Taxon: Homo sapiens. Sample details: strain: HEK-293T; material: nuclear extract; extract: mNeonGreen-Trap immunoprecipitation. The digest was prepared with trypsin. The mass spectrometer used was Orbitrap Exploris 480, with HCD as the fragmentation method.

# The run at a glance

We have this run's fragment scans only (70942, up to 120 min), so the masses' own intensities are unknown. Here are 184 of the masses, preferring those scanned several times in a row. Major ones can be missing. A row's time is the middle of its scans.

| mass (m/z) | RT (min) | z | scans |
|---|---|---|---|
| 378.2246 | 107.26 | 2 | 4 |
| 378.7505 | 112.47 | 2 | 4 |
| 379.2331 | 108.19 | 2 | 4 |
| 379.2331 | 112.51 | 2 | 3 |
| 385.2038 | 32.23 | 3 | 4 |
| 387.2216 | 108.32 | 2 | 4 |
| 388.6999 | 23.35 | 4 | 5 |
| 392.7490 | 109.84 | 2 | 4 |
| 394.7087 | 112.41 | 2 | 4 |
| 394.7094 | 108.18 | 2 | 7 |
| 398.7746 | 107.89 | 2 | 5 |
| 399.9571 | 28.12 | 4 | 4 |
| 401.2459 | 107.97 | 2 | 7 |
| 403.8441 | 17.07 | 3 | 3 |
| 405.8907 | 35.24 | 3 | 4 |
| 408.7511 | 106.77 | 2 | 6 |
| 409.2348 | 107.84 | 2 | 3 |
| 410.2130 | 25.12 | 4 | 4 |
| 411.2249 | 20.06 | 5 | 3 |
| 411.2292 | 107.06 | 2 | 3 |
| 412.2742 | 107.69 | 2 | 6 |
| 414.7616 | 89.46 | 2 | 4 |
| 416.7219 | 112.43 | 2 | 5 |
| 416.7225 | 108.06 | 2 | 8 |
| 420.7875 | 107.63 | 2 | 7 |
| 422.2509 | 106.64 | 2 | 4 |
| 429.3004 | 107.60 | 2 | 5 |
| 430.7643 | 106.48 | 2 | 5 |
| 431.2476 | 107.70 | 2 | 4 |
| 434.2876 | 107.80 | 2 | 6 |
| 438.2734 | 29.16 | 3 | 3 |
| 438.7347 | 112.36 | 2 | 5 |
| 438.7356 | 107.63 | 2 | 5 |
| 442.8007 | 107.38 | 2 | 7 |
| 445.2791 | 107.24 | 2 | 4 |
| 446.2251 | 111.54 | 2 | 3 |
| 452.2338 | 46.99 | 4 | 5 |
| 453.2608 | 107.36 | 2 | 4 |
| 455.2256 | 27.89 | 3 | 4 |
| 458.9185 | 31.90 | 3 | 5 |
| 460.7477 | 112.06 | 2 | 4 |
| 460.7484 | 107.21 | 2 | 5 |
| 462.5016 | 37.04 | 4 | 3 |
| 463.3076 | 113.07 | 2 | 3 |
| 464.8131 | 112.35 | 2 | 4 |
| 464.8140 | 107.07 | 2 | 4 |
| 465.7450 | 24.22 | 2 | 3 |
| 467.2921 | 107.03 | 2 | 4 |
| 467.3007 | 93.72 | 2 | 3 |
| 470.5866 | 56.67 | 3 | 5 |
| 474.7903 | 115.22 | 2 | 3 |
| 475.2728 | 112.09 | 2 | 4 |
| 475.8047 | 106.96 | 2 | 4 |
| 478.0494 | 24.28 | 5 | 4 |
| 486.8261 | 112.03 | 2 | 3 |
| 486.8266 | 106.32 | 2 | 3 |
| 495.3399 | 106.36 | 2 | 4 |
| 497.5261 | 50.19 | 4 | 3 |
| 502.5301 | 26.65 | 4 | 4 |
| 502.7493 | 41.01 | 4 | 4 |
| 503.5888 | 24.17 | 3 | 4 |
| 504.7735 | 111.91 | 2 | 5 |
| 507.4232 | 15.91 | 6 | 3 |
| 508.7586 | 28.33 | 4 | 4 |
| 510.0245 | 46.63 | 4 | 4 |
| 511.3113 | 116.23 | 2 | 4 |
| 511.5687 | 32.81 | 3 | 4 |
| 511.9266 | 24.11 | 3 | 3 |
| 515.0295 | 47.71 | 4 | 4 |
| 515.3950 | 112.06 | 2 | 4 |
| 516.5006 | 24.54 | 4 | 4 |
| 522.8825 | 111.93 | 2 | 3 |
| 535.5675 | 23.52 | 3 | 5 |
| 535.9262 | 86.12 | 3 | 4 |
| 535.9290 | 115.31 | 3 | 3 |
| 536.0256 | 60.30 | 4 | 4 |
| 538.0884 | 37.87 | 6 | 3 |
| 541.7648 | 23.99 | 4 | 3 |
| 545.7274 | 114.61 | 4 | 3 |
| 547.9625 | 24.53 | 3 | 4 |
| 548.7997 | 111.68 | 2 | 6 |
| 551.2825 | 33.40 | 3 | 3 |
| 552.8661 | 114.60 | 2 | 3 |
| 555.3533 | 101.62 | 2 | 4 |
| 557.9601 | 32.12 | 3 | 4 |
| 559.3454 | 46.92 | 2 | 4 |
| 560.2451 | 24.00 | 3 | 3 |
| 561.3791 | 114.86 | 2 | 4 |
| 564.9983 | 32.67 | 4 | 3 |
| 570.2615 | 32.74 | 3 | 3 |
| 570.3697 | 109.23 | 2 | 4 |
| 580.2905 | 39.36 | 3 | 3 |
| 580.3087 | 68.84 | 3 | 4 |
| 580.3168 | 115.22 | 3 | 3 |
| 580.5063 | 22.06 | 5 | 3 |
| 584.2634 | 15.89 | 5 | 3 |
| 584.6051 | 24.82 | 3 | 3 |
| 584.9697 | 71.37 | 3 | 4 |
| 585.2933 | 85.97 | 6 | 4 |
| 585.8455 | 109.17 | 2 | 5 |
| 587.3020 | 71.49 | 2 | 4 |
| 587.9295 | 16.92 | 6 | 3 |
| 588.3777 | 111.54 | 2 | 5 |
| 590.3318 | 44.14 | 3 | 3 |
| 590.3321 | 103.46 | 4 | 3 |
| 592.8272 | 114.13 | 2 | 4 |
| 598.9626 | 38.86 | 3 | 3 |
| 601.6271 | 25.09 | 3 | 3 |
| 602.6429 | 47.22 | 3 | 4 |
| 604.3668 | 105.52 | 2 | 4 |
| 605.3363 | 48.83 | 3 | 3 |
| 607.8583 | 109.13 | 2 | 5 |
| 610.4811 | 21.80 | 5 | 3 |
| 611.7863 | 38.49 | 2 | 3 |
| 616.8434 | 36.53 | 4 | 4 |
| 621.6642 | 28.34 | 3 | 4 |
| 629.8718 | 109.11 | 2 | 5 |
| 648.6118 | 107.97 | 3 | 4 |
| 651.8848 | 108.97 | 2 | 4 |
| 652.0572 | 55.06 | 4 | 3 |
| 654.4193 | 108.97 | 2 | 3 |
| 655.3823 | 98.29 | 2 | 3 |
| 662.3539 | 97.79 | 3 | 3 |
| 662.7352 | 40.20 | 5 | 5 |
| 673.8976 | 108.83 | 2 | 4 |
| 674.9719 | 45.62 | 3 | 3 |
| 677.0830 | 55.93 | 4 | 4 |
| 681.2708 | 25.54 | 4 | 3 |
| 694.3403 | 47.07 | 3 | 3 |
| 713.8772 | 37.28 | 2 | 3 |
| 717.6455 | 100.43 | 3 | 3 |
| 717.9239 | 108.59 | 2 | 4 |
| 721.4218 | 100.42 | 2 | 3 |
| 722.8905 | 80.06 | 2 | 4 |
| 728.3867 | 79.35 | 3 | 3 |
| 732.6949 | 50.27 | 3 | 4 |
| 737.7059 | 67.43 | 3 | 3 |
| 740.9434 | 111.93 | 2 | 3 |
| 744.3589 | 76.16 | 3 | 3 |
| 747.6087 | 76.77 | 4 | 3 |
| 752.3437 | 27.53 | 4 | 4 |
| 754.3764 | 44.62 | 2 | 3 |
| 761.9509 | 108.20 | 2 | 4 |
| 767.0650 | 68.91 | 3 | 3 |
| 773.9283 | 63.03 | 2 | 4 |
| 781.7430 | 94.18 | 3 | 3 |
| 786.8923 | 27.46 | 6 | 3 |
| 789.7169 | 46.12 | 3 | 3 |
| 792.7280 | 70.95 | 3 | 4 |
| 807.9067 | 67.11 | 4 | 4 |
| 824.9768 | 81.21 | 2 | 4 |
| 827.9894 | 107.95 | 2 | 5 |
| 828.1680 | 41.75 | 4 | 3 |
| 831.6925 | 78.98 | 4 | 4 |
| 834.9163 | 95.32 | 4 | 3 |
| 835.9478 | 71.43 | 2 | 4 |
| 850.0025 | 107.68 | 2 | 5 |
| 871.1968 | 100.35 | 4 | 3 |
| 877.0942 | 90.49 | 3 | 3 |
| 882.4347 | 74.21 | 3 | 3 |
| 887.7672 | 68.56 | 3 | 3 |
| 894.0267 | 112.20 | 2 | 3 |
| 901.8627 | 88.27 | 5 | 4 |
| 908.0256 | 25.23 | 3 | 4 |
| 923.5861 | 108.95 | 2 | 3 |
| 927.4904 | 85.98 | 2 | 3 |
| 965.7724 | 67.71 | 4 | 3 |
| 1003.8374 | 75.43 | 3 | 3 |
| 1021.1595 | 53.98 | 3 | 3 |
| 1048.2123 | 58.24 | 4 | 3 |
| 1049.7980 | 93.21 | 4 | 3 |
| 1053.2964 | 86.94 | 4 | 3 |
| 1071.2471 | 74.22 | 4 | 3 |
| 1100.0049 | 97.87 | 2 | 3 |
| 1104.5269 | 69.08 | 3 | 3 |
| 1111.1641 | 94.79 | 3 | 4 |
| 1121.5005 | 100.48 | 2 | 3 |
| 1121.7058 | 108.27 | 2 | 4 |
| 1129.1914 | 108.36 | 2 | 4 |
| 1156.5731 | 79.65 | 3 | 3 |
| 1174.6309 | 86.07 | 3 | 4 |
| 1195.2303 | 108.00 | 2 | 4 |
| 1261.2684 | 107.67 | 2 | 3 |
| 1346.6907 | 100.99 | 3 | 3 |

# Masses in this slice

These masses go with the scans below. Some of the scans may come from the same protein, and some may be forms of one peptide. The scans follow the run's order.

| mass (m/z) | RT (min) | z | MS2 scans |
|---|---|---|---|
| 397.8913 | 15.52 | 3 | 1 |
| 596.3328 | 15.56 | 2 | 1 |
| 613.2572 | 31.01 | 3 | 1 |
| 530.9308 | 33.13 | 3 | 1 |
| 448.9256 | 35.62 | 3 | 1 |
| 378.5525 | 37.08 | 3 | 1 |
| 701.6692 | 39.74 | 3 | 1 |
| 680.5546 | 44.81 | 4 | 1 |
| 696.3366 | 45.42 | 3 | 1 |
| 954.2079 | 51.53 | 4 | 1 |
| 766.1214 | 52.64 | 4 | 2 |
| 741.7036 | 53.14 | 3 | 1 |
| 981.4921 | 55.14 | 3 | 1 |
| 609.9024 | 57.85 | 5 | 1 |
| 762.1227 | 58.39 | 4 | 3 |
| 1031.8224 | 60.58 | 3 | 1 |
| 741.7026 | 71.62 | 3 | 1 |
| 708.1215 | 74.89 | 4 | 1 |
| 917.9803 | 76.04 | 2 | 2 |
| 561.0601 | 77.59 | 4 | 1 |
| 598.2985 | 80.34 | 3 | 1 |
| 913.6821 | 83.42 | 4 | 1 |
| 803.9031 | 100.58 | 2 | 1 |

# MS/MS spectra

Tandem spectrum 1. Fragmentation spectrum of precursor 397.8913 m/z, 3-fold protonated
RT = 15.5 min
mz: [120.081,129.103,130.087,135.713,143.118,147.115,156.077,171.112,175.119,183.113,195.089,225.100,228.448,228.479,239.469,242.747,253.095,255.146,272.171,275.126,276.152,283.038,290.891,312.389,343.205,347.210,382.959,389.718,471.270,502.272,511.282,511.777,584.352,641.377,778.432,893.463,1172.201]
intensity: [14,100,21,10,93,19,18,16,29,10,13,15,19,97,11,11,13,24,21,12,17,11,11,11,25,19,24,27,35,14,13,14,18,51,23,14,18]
Proposed sequence: AVKDHGLQAPR, firm, 99%
Peak identities: 143.118 = a2, 171.112 = b2, 175.119 = y1, 195.089 = int. HG, 225.100 = int. DH-CO, 253.095 = int. DH, 255.146 = y2-NH3, 272.171 = y2, 276.152 = b5²⁺, 343.205 = y3, 389.718 = y7²⁺, 471.270 = y4, 502.272 = y9-H2O²⁺, 511.282 = y9²⁺, 584.352 = y5, 641.377 = y6, 778.432 = y7, 893.463 = y8

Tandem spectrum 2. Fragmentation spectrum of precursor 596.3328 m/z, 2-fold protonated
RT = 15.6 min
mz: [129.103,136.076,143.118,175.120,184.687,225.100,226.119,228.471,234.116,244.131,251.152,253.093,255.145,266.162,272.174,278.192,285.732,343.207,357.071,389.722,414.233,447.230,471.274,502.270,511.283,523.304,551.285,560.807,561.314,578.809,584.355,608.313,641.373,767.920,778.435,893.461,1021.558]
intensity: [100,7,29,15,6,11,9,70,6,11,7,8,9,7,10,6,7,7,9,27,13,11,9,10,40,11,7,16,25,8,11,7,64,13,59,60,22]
Same neutral mass as scan 1, at another charge and at about the same time. The peaks in common include scan 1's y3, y4, y5, y6, y7, y7²⁺, y8 and y9²⁺.
Proposed sequence: AVKDHGLQAPR, firm, 99%
Peak identities: 143.118 = a2, 175.120 = y1, 225.100 = int. DH-CO, 244.131 = int. KD, 253.093 = int. DH, 255.145 = y2-NH3, 272.174 = y2, 343.207 = y3, 389.722 = y7²⁺, 414.233 = b4, 447.230 = y8²⁺, 471.274 = y4, 502.270 = y9-H2O²⁺, 511.283 = y9²⁺, 523.304 = a5, 551.285 = b5, 560.807 = y10²⁺, 584.355 = y5, 608.313 = b6, 641.373 = y6, 778.435 = y7, 893.461 = y8, 1021.558 = y9

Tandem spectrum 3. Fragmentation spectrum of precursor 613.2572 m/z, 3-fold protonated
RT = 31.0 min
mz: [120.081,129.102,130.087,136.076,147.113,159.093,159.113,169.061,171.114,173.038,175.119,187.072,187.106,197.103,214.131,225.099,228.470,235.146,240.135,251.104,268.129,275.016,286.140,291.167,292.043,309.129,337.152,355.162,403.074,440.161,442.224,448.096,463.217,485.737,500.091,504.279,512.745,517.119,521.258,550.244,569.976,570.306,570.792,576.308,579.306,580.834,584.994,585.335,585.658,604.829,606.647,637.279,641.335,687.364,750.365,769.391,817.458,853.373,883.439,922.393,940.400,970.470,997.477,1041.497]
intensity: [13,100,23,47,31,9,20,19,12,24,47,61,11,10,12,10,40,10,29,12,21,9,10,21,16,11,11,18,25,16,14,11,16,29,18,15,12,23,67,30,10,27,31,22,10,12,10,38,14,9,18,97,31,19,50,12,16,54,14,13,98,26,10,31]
Proposed sequence: not identified

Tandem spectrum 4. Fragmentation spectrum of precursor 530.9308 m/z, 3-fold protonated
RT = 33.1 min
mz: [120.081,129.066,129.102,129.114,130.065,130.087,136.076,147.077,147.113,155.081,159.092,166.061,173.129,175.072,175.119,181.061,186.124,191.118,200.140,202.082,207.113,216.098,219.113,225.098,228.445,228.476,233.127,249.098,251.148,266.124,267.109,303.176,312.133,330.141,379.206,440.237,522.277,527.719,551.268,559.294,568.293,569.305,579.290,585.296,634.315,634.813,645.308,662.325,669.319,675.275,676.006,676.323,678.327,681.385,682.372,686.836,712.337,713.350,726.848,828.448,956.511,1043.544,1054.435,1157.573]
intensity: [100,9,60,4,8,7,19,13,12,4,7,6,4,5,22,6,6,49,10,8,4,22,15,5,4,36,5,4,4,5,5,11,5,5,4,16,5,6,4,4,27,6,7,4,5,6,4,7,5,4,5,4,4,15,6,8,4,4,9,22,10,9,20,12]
Proposed sequence: AFSQNSQFIQHQR, firm, 99%
Peak identities: 120.081 = imm(F), 129.114 = imm(R), 175.119 = y1, 191.118 = a2, 202.082 = int. NS, 216.098 = int. SQ, 219.113 = b2, 266.124 = int. QH, 303.176 = y2, 330.141 = int. SQN, 379.206 = int. IQH, 440.237 = y3, 522.277 = y8²⁺, 551.268 = y4-NH3, 568.293 = y4, 579.290 = y9²⁺, 634.315 = y10-H2O²⁺, 634.813 = y10-NH3²⁺, 678.327 = y11-NH3²⁺, 681.385 = y5, 686.836 = y11²⁺, 828.448 = y6, 956.511 = y7, 1043.544 = y8, 1157.573 = y9

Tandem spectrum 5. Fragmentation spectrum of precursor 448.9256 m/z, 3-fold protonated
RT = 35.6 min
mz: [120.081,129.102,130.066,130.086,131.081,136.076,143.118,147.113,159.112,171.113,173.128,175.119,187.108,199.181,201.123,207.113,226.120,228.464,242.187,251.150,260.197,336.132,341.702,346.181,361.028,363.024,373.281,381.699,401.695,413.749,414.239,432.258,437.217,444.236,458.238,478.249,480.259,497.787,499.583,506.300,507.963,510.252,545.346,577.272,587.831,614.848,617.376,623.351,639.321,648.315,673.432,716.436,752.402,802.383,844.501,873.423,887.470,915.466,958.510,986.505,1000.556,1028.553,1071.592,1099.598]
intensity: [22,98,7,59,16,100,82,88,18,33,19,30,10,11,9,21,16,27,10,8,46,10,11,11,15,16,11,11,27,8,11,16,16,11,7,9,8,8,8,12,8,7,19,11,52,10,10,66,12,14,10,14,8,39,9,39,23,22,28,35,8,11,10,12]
Proposed sequence: VAYQREPQILK, firm, 99%
Peak identities: 129.102 = y1-H2O, 130.086 = y1-NH3, 136.076 = imm(Y), 143.118 = a2, 147.113 = y1, 171.113 = b2, 242.187 = y2-H2O, 260.197 = y2, 373.281 = y3, 497.787 = y8-NH3²⁺, 506.300 = y8²⁺, 577.272 = int. YQRE, 587.831 = y9²⁺, 623.351 = y10²⁺

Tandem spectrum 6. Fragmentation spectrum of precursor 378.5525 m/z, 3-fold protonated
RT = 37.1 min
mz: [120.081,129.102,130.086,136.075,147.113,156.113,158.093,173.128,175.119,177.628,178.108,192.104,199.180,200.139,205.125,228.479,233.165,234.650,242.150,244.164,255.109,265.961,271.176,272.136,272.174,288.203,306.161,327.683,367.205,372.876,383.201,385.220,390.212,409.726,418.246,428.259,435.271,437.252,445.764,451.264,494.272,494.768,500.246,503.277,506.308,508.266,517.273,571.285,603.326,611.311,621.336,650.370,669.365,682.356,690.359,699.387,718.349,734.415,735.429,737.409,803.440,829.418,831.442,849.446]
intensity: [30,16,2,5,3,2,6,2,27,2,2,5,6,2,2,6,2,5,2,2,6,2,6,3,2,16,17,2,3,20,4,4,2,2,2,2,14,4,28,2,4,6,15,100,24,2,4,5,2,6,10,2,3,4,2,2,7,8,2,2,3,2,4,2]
Proposed sequence: KDRIDAFLR, firm, 99%
Peak identities: 120.081 = imm(F), 158.093 = y1-NH3, 175.119 = y1, 192.104 = b3-NH3²⁺, 271.176 = y2-NH3, 272.136 = int. DR, 288.203 = y2, 306.161 = b5-NH3²⁺, 372.876 = p-NH3³⁺, 383.201 = b3-NH3, 385.220 = int. DRI, 418.246 = y3-NH3, 435.271 = y3, 437.252 = y7-NH3²⁺, 445.764 = y7²⁺, 494.272 = y8-H2O²⁺, 494.768 = y8-NH3²⁺, 500.246 = int. DRID, 503.277 = y8²⁺, 506.308 = y4, 603.326 = y5-H2O, 611.311 = b5-NH3, 621.336 = y5, 682.356 = b6-NH3, 734.415 = y6, 829.418 = b7-NH3

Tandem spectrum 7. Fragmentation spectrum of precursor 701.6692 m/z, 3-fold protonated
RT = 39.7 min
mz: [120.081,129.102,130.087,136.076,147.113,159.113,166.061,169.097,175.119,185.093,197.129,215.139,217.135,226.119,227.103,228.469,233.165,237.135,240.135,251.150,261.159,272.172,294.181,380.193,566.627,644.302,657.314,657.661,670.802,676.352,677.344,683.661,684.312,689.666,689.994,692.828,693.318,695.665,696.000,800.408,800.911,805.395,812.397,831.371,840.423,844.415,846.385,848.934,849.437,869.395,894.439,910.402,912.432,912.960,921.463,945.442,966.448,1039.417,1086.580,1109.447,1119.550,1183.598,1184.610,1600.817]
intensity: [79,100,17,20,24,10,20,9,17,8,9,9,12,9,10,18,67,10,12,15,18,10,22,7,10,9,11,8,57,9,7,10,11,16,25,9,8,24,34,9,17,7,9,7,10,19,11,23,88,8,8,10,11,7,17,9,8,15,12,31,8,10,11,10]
Proposed sequence: GATGEPEVM(ox)EPALEGTGKEGK, good, 90%
Peak identities: 129.102 = y1-H2O, 130.087 = y1-NH3, 147.113 = y1, 695.665 = p-H2O³⁺, 696.000 = p-NH3³⁺, 844.415 = y16²⁺, 1086.580 = y11

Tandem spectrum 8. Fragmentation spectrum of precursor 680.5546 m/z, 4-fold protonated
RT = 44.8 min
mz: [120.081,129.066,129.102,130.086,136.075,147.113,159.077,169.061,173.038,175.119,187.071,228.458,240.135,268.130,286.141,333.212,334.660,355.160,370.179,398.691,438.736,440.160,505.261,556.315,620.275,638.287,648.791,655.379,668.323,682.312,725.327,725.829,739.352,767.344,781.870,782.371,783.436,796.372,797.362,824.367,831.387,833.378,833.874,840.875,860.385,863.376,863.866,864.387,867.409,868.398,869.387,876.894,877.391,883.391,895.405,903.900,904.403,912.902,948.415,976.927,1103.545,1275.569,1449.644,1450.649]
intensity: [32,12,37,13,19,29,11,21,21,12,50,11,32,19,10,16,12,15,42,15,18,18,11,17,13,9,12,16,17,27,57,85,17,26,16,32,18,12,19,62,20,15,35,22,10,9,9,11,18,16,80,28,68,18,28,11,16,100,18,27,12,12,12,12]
Proposed sequence: unassigned

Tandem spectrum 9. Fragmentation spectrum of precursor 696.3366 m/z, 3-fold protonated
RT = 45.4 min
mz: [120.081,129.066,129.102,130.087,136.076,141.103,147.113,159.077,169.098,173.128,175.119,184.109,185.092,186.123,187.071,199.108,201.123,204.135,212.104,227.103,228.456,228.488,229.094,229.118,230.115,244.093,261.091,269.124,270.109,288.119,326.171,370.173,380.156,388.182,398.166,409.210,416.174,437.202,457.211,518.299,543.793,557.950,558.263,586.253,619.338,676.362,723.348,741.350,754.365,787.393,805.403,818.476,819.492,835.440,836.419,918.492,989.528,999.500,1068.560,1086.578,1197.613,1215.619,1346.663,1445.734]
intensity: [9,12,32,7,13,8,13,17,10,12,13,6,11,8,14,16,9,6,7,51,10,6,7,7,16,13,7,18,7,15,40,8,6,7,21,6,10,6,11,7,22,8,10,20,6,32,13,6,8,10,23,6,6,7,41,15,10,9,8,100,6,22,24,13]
Compared with scan 7, the neutral mass is about 16.00 Da lighter. Recurring here: scan 7's y1 and y11. Shifted by that mass, divided by the ion's charge: scan 7's y16²⁺ to 836.419.
Proposed sequence: GATGEPEVMEPALEGTGKEGK, firm, 99%
Peak identities: 129.066 = b2, 129.102 = y1-H2O, 130.087 = y1-NH3, 141.103 = int. PA-CO, 147.113 = y1, 159.077 = int. TG, 169.098 = int. PA, 186.123 = y2-H2O, 187.071 = int. GE, 199.108 = int. EP-CO, 201.123 = int. EV-CO, 204.135 = y2, 212.104 = b3-H2O, 227.103 = int. EP, 229.118 = int. EV, 230.115 = b3, 261.091 = int. ME, 269.124 = b4-H2O, 270.109 = int. TGE-H2O, 288.119 = int. TGE, 326.171 = int. PEV, 388.182 = a5, 398.166 = b5-H2O, 416.174 = b5, 457.211 = int. PEVM, 518.299 = y5, 543.793 = y11²⁺, 586.253 = int. PEVME, 619.338 = y6, 676.362 = y7, 741.350 = b8, 787.393 = y8-H2O, 805.403 = y8, 836.419 = y16²⁺, 918.492 = y9, 989.528 = y10, 1068.560 = y11-H2O, 1086.578 = y11, 1197.613 = y12-H2O, 1215.619 = y12, 1346.663 = y13, 1445.734 = y14

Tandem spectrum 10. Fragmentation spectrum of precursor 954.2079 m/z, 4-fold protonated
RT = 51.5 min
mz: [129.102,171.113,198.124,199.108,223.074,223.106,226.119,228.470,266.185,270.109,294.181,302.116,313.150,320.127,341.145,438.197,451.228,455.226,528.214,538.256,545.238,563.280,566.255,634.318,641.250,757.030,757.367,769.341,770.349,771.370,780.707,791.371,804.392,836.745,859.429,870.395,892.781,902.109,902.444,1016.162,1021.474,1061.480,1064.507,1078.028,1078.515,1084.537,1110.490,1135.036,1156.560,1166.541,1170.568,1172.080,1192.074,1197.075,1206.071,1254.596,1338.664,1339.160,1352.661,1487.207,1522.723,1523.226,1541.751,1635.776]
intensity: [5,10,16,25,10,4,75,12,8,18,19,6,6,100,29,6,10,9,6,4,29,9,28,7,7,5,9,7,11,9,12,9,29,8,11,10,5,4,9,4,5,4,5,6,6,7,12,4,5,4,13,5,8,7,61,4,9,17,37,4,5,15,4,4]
Proposed sequence: LCSVHCKT(-h2o)PAQLAGHM(ox)QTHLGGAAPPVPGDAPQPQPTC, speculative, 20% / LCS(-h2o)VHCKTPAQLAGHM(ox)QTHLGGAAPPVPGDAPQPQPTC, speculative, 5% / LCSVHCKTPAQLAGHM(ox)QT(-h2o)HLGGAAPPVPGDAPQPQPTC, speculative, 5%
Too few site-determining ions to place the modification firmly.
Peak identities for the leading candidate: 171.113 = int. LG, 198.124 = int. PQ-CO, 199.108 = int. PT, 223.074 = y2, 226.119 = int. PQ, 270.109 = int. PGD, 294.181 = int. PPV, 302.116 = y3-H2O, 320.127 = y3, 341.145 = int. PGDA, 438.197 = int. PGDAP, 451.228 = int. PQPQ, 528.214 = y5-NH3, 545.238 = y5, 563.280 = int. PPVPGD, 566.255 = int. PGDAPQ, 757.030 = b22³⁺, 757.367 = b22³⁺ 13C, 770.349 = y7, 771.370 = b7, 780.707 = b23³⁺, 804.392 = b24³⁺, 836.745 = b25³⁺, 902.109 = b27³⁺, 902.444 = b17²⁺, 1021.474 = b19²⁺, 1078.028 = b20²⁺, 1110.490 = y11, 1135.036 = b22²⁺, 1170.568 = b23²⁺, 1197.075 = b24-H2O²⁺, 1206.071 = b24²⁺, 1254.596 = b25²⁺, 1352.661 = b27²⁺, 1487.207 = b30²⁺, 1522.723 = b31²⁺, 1523.226 = b31²⁺ 13C

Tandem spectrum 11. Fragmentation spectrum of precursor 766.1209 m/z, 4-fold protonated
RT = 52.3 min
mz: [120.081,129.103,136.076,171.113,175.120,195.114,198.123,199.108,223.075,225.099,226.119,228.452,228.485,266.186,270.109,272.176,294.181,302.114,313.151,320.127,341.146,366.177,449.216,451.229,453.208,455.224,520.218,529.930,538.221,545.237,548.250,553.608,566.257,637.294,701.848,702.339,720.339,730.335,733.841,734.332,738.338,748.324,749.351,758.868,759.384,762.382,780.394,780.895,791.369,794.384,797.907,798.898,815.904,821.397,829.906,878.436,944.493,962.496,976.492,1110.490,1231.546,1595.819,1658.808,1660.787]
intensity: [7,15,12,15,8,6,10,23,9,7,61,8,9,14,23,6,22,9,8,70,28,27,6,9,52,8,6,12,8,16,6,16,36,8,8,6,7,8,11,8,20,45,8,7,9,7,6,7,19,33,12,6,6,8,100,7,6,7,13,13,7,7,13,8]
Proposed sequence: TPAQLAGHM(ox)QTHLGGAAPPVPGDAPQPQPTC, good, 90%
Peak identities: 171.113 = a2, 199.108 = b2, 223.075 = y2, 270.109 = int. PGD, 294.181 = int. PPV, 302.114 = y3-H2O, 320.127 = y3, 341.146 = int. PGDA, 451.229 = int. PQPQ, 529.930 = b16³⁺, 545.237 = y5, 553.608 = b17³⁺, 566.257 = int. PGDAPQ, 701.848 = b13²⁺, 758.868 = b15²⁺, 759.384 = b8-NH3, 794.384 = b16²⁺, 821.397 = b17-NH3²⁺, 829.906 = b17²⁺, 878.436 = b18²⁺, 976.492 = b20²⁺, 1110.490 = y11, 1658.808 = b17

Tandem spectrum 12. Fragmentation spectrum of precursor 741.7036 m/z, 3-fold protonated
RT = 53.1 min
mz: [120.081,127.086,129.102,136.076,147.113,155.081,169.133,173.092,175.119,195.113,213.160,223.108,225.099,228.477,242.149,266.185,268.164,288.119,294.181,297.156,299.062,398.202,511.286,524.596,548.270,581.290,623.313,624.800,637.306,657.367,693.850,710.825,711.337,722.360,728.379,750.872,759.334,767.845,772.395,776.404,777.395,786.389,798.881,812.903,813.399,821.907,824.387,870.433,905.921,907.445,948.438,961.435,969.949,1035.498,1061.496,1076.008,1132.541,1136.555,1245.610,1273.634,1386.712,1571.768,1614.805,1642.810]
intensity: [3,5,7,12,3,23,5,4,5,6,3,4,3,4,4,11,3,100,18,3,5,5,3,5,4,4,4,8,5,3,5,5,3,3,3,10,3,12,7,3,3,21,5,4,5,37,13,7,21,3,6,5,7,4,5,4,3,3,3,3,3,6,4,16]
Proposed sequence: TPAQLAGHMQTHLGGAAPPVPGD, firm, 98%
Peak identities: 127.086 = int. PG-CO, 155.081 = int. PG, 195.113 = int. PP, 242.149 = a3, 288.119 = y3, 294.181 = int. PPV, 297.156 = int. PAQ, 398.202 = b4, 511.286 = b5, 581.290 = y6, 637.306 = b12²⁺, 693.850 = b13²⁺, 722.360 = b14²⁺, 750.872 = b15²⁺, 776.404 = b8, 786.389 = b16²⁺, 812.903 = b17-H2O²⁺, 813.399 = b17-NH3²⁺, 821.907 = b17²⁺, 870.433 = b18²⁺, 907.445 = b9, 1035.498 = b10, 1136.555 = b11, 1571.768 = b16, 1614.805 = a17, 1642.810 = b17

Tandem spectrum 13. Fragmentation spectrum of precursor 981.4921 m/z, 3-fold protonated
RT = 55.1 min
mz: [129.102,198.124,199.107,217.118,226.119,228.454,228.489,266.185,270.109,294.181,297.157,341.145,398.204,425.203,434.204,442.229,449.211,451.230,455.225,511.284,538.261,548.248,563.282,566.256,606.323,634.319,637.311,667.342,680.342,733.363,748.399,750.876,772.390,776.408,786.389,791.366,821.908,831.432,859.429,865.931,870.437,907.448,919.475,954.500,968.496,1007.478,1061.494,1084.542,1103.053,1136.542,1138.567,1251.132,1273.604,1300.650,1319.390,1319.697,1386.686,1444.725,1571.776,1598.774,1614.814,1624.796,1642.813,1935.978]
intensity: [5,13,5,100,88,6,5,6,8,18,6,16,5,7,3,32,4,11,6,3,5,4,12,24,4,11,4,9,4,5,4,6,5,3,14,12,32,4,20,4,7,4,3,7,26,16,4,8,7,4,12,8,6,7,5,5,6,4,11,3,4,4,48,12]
Compared with scan 12, the neutral mass is about 719.37 Da heavier. The peaks in common include that scan's b11, b12²⁺, b15²⁺, b16, b16²⁺, b17, b17²⁺ and b18²⁺. Moved by the same mass: scan 12's y3 to 1007.478 (y10 here), y6 to 1300.650 (y13 here).
Proposed sequence: TPAQLAGHMQTHLGGAAPPVPGDAPQPQPT, firm, 99%
Peak identities: 198.124 = int. PQ-CO, 199.107 = b2, 217.118 = y2, 226.119 = int. PQ, 270.109 = int. PGD, 294.181 = int. PPV, 297.157 = int. PAQ, 341.145 = int. PGDA, 398.204 = b4, 425.203 = y4-NH3, 442.229 = y4, 451.230 = int. PQPQ, 511.284 = b5, 563.282 = int. PPVPGD, 566.256 = int. PGDAPQ, 637.311 = b12²⁺, 667.342 = y6, 750.876 = b15²⁺, 776.408 = b8, 786.389 = b16²⁺, 821.908 = b17²⁺, 870.437 = b18²⁺, 907.448 = b9, 968.496 = b20²⁺, 1007.478 = y10, 1103.053 = b23²⁺, 1136.542 = b11, 1138.567 = b24²⁺, 1251.132 = b26²⁺, 1273.604 = b12, 1300.650 = y13, 1386.686 = b13, 1571.776 = b16, 1614.814 = a17, 1624.796 = b17-H2O, 1642.813 = b17, 1935.978 = b20

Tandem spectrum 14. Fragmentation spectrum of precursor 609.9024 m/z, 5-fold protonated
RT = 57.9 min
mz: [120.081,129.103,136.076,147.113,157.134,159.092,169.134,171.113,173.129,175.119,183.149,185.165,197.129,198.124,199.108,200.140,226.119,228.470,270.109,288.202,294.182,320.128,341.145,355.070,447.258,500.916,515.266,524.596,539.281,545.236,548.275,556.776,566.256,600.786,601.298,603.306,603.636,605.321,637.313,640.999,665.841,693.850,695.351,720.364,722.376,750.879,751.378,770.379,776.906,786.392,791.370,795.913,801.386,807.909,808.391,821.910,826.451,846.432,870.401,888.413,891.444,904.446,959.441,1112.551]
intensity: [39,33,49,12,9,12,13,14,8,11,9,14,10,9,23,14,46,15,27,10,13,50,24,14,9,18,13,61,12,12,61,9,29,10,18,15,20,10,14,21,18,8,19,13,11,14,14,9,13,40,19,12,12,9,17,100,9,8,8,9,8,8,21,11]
Against scan 11, this peptide measures about 15.98 Da lighter. Recurring here: that scan's b2, y3 and y5. Shifted by that mass, divided by the ion's charge: scan 11's b13²⁺ to 693.850, b15²⁺ to 750.879, b16²⁺ to 786.392, b16³⁺ to 524.596, b17²⁺ to 821.910.
Proposed sequence: TPAQLAGHMQTHLGGAAPPVPGDAPQPQPTC, good, 90%
Peak identities: 171.113 = a2, 199.108 = b2, 270.109 = int. PGD, 294.182 = int. PPV, 320.128 = y3, 341.145 = int. PGDA, 500.916 = b15³⁺, 524.596 = b16³⁺, 545.236 = y5, 548.275 = b17³⁺, 566.256 = int. PGDAPQ, 637.313 = b12²⁺, 693.850 = b13²⁺, 750.879 = b15²⁺, 751.378 = b15²⁺ 13C, 786.392 = b16²⁺, 821.910 = b17²⁺

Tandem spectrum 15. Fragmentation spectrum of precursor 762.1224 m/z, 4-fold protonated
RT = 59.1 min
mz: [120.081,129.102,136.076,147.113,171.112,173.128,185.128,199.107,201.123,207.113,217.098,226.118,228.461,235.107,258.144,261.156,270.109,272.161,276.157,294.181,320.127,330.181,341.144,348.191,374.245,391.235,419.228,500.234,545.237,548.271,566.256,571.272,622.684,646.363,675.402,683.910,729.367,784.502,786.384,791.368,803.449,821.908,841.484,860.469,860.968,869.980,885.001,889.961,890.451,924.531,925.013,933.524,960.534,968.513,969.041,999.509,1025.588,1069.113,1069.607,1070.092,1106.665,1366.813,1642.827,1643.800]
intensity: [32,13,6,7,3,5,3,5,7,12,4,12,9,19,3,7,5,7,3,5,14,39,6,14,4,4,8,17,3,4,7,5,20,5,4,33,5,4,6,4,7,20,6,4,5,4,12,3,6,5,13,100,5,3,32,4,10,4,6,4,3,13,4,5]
The same neutral mass as scan 14, in a different charge state. The peaks in common include scan 14's b2, b16²⁺, b17²⁺, b17³⁺, y3 and y5.
Proposed sequence: TPAQLAGHMQTHLGGAAPPVPGDAPQPQPTC, tentative, 60%
Peak identities: 171.112 = a2, 199.107 = b2, 320.127 = y3, 545.237 = y5, 548.271 = b17³⁺, 786.384 = b16²⁺, 821.908 = b17²⁺, 968.513 = b20²⁺, 1642.827 = b17

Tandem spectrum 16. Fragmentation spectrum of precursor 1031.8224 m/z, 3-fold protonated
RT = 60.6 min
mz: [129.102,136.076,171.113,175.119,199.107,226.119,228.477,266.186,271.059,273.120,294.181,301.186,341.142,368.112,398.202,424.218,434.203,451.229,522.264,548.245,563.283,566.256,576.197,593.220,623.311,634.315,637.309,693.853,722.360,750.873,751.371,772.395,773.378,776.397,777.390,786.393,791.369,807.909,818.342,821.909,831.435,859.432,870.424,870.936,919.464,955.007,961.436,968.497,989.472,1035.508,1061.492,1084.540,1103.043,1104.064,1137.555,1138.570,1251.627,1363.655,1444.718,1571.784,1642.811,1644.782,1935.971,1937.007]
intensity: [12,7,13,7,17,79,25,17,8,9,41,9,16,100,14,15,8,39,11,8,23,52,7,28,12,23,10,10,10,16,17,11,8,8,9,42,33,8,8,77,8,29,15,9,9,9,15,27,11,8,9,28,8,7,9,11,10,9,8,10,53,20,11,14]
Against scan 14, this peptide measures about 47.97 Da heavier. The peaks in common include scan 14's b2, b12²⁺, b13²⁺, b15²⁺, b16²⁺ and b17²⁺. Shifted by that mass: scan 14's y5 to 593.220.
Proposed sequence: TPAQLAGHMQTHLGGAAPPVPGDAPQPQPTC(triox), good, 85%
Peak identities: 171.113 = a2, 199.107 = b2, 226.119 = int. PQ, 271.059 = y2, 294.181 = int. PPV, 368.112 = y3, 398.202 = b4, 424.218 = int. PQPT, 451.229 = int. PQPQ, 563.283 = int. PPVPGD, 566.256 = int. PGDAPQ, 576.197 = y5-NH3, 593.220 = y5, 637.309 = b12²⁺, 693.853 = b13²⁺, 722.360 = b14²⁺, 750.873 = b15²⁺, 751.371 = b15²⁺ 13C, 776.397 = b8, 777.390 = b16-H2O²⁺, 786.393 = b16²⁺, 818.342 = y7, 821.909 = b17²⁺, 870.424 = b18²⁺, 968.497 = b20²⁺, 1035.508 = b10, 1103.043 = b23²⁺, 1138.570 = b24²⁺, 1363.655 = b28²⁺, 1571.784 = b16, 1642.811 = b17, 1935.971 = b20

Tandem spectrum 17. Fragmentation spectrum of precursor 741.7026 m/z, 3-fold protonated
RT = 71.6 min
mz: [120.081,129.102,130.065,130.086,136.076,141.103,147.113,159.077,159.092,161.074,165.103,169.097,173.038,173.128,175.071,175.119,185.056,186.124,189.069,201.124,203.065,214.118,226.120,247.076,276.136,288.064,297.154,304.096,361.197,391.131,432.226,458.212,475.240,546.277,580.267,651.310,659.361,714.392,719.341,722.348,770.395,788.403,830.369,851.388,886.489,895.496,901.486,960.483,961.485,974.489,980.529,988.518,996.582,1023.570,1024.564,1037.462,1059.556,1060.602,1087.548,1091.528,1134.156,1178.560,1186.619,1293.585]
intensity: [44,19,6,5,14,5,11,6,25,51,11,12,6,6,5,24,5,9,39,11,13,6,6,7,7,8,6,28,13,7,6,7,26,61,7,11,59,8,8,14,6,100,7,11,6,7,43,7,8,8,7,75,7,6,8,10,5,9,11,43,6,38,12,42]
Proposed sequence: FQDGAIREAVVWEAASMSQK, good, 90%
Peak identities: 120.081 = imm(F), 129.102 = y1-H2O, 130.086 = y1-NH3, 147.113 = y1, 159.092 = imm(W), 276.136 = b2, 580.267 = y5, 651.310 = y6, 722.348 = y7, 770.395 = b7-H2O, 788.403 = b7, 851.388 = y8, 974.489 = y18²⁺, 1037.462 = y9, 1059.556 = a10, 1087.548 = b10, 1186.619 = b11
Likely also present: GMDSCSLEIANWR, 2+, precursor 741.33. Ions: 175.119 = y1, 189.069 = b2, 304.096 = b3, 361.197 = y2, 475.240 = y3, 546.277 = y4, 659.361 = y5, 901.486 = y7, 988.518 = y8, 1091.528 = y9, 1178.560 = y10, 1293.585 = y11

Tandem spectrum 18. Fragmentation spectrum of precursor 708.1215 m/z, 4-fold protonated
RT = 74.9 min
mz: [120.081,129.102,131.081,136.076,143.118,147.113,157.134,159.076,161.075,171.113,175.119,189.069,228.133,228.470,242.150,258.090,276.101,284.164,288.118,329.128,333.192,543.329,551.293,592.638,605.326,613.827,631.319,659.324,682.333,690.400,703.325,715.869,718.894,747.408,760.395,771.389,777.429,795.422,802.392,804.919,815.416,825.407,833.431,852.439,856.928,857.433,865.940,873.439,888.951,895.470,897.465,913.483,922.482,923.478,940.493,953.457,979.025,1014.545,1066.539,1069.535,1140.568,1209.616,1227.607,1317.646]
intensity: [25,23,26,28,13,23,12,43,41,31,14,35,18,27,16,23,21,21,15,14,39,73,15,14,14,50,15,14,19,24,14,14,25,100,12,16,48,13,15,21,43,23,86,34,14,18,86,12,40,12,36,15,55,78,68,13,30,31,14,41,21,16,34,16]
Proposed sequence: AATHGLMLGALQGDGPLPAELEELRNR, good, 90%
Peak identities: 175.119 = y1, 242.150 = int. LGA, 551.293 = b6, 613.827 = y10²⁺, 682.333 = b7, 718.894 = y12²⁺, 747.408 = y13²⁺, 760.395 = y21³⁺, 795.422 = b8, 804.919 = y14²⁺, 833.431 = y15²⁺, 852.439 = b9, 888.951 = y16-NH3²⁺, 897.465 = y16²⁺, 923.478 = b10, 1209.616 = y10-NH3
Likely also present: GMSAEYSFPIWK, 2+, precursor 708.34. Ions: 147.113 = y1, 189.069 = b2, 276.101 = b3, 333.192 = y2, 543.329 = y4, 690.400 = y5, 777.429 = y6, 940.493 = y7, 1069.535 = y8, 1140.568 = y9, 1227.607 = y10

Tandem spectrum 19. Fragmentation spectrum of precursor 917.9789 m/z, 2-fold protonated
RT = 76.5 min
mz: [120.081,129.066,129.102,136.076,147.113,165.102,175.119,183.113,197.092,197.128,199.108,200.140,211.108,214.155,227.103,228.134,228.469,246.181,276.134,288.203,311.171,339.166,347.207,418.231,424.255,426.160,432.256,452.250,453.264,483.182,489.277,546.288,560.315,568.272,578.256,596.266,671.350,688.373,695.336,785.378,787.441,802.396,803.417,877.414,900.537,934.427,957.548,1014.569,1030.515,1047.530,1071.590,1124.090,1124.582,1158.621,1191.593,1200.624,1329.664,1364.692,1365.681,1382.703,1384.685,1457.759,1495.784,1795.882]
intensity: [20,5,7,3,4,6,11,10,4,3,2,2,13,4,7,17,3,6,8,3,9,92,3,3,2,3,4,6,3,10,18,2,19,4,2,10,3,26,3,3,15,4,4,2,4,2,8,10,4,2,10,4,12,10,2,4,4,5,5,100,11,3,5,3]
Proposed sequence: QFNRM(ox)RQLANQTVGR, good, 90%
Peak identities: 120.081 = imm(F), 175.119 = y1, 276.134 = b2, 432.256 = y4, 560.315 = y5

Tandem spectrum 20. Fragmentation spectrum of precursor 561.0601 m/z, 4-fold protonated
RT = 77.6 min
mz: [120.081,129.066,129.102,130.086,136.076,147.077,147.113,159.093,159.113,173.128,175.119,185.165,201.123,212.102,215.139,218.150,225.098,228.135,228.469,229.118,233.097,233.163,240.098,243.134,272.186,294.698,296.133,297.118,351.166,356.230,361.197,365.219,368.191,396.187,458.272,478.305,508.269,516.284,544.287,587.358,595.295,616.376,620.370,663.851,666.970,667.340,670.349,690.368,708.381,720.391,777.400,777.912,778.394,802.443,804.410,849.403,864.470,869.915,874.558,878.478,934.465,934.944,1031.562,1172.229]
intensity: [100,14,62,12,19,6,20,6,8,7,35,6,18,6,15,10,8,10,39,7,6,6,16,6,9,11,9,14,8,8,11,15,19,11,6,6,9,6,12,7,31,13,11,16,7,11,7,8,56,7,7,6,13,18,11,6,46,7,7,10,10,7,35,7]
Proposed sequence: IKGGLFADIASHPWQAAIFAK, firm, 99%
Peak identities: 120.081 = imm(F), 129.102 = y1-H2O, 130.086 = y1-NH3, 147.113 = y1, 159.093 = imm(W), 201.123 = y2-NH3, 218.150 = y2, 228.135 = int. GGL, 296.133 = int. ASH, 356.230 = b4, 365.219 = y3, 458.272 = b9²⁺, 478.305 = y4, 516.284 = y9²⁺, 616.376 = b6, 620.370 = y6, 663.851 = y12²⁺, 667.340 = y19³⁺, 720.391 = y13²⁺, 777.912 = y14²⁺, 802.443 = b8, 804.410 = y15-H2O²⁺, 1031.562 = y9

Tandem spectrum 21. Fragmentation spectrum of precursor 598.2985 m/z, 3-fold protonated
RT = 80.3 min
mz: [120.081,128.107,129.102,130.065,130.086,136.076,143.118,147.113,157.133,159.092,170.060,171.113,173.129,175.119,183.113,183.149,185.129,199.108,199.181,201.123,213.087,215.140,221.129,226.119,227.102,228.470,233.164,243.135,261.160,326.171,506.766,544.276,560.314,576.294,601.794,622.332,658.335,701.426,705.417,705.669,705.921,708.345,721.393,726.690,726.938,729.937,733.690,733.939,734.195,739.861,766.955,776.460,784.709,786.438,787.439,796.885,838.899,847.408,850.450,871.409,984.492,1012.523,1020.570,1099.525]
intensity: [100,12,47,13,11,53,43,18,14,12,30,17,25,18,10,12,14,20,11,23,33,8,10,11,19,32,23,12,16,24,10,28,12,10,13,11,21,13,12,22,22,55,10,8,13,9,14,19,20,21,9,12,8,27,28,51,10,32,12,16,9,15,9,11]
Proposed sequence: VTNYLDWIRDNMRP, good, 90%
Peak identities: 136.076 = imm(Y), 159.092 = imm(W), 173.129 = a2, 183.113 = b2-H2O, 201.123 = b2, 544.276 = y8²⁺, 601.794 = y9²⁺, 658.335 = y10²⁺, 739.861 = y11²⁺, 796.885 = y12²⁺, 838.899 = y13-NH3²⁺, 847.408 = y13²⁺

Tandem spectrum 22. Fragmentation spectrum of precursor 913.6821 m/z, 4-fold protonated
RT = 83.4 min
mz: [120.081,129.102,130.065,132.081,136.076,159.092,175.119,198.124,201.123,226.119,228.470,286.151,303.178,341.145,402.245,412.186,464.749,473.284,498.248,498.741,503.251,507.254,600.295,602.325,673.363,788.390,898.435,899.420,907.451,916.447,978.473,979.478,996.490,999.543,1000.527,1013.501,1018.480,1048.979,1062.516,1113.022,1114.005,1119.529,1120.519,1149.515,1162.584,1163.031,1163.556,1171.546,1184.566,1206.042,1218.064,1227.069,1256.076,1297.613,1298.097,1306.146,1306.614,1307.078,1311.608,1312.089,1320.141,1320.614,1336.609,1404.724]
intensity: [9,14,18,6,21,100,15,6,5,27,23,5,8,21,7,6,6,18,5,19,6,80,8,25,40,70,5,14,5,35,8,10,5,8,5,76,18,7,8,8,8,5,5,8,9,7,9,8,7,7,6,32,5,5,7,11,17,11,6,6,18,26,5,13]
Proposed sequence: LD(-h2o)KPCPAYVEPM(ox)TVVCHLEGSGQWPQDAEAVQR, speculative, 10% / LDKPCPAYVEPM(ox)T(-h2o)VVCHLEGSGQWPQDAEAVQR, speculative, 10% / LDKPCPAYVEPM(ox)TVVCHLE(-h2o)GSGQWPQDAEAVQR, speculative, 5% / LDKPCPAYVE(-h2o)PM(ox)TVVCHLEGSGQWPQDAEAVQR, speculative, 5%
Too few site-determining ions to place the modification firmly.
Peak identities for the leading candidate: 136.076 = imm(Y), 159.092 = imm(W), 175.119 = y1, 198.124 = int. D(-h2o)K-CO, 201.123 = int. TV, 226.119 = int. D(-h2o)K, 286.151 = y2-NH3, 303.178 = y2, 341.145 = int. PQD, 402.245 = y3, 412.186 = int. PQDA, 473.284 = y4, 498.248 = y9-H2O²⁺, 498.741 = y9-NH3²⁺, 507.254 = y9²⁺, 600.295 = y10²⁺, 602.325 = y5, 673.363 = y6, 788.390 = y7, 898.435 = y8-H2O, 899.420 = y8-NH3, 916.447 = y8, 1013.501 = y9, 1163.031 = b22²⁺, 1218.064 = b23-H2O²⁺, 1227.069 = b23²⁺

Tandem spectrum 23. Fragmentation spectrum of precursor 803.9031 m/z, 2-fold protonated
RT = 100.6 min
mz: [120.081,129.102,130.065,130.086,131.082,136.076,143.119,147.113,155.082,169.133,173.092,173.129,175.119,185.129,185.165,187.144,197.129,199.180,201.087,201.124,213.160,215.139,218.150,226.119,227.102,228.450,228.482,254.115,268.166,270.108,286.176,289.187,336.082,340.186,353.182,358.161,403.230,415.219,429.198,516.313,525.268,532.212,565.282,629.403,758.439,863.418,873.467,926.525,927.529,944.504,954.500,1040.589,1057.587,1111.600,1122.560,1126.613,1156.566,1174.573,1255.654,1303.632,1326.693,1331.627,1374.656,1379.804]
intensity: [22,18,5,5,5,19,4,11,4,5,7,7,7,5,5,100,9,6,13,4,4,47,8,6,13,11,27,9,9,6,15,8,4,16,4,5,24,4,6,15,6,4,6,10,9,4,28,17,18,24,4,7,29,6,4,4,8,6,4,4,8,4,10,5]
Proposed sequence: unassigned

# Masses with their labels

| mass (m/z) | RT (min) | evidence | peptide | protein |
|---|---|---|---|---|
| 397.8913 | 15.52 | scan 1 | AVKDHGLQAPR | MAZ |
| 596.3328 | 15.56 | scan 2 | AVKDHGLQAPR | MAZ |
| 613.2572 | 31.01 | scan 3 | unlabelled | - |
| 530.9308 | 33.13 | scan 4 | AFSQNSQFIQHQR | ZNF383 |
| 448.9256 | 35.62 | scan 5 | VAYQREPQILK | NOL6 |
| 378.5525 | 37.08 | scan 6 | KDRIDAFLR | NOL6 |
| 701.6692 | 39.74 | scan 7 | GATGEPEVM(ox)EPALEGTGKEGK | NOL6 |
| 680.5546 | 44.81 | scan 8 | unlabelled | - |
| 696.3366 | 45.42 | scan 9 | GATGEPEVMEPALEGTGKEGK | NOL6 |
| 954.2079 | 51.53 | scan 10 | LCSVHCKT(-h2o)PAQLAGHM(ox)QTHLGGAAPPVPGDAPQPQPTC (only a guess) | MAZ, if the peptide is right |
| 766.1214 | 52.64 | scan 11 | TPAQLAGHM(ox)QTHLGGAAPPVPGDAPQPQPTC | MAZ |
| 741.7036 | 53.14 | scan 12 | TPAQLAGHMQTHLGGAAPPVPGD | MAZ |
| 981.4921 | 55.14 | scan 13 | TPAQLAGHMQTHLGGAAPPVPGDAPQPQPT | MAZ |
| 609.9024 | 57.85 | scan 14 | TPAQLAGHMQTHLGGAAPPVPGDAPQPQPTC | MAZ |
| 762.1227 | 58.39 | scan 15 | TPAQLAGHMQTHLGGAAPPVPGDAPQPQPTC (uncertain) | MAZ, if the peptide is right |
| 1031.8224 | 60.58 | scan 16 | TPAQLAGHMQTHLGGAAPPVPGDAPQPQPTC(triox) | MAZ |
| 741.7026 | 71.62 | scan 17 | FQDGAIREAVVWEAASMSQK | NOL6 |
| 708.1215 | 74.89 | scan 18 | AATHGLMLGALQGDGPLPAELEELRNR | RUSF1 |
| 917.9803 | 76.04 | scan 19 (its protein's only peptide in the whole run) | QFNRM(ox)RQLANQTVGR | ARHGAP44 (rests on one peptide) |
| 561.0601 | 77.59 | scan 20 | IKGGLFADIASHPWQAAIFAK | PLAT |
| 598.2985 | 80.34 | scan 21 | VTNYLDWIRDNMRP | PLAT |
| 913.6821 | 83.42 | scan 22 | LD(-h2o)KPCPAYVEPM(ox)TVVCHLEGSGQWPQDAEAVQR (only a guess) | NOL6, if the peptide is right |
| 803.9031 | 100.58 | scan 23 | unlabelled | - |

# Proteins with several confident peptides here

- Scans 1, 2, 11, 12, 13, 14 and 16: 4 peptides of Isoform 2 of Myc-associated zinc finger protein (MAZ, P56270-2). These scans cover residues 438-448 and 463-493 of its 493 residues. Scans 10 and 15 may belong here too.
- Scans 5, 6, 7, 9 and 17: 4 peptides of Nucleolar protein 6 (NOL6, Q9H6R4). These scans cover residues 12-32, 102-110, 592-611 and 797-807 of its 1146 residues. Scan 22 may belong here too.
- Scans 20 and 21: 2 peptides of Tissue-type plasminogen activator (PLAT, P00750). These scans cover residues 311-331 and 549-562 of its 562 residues.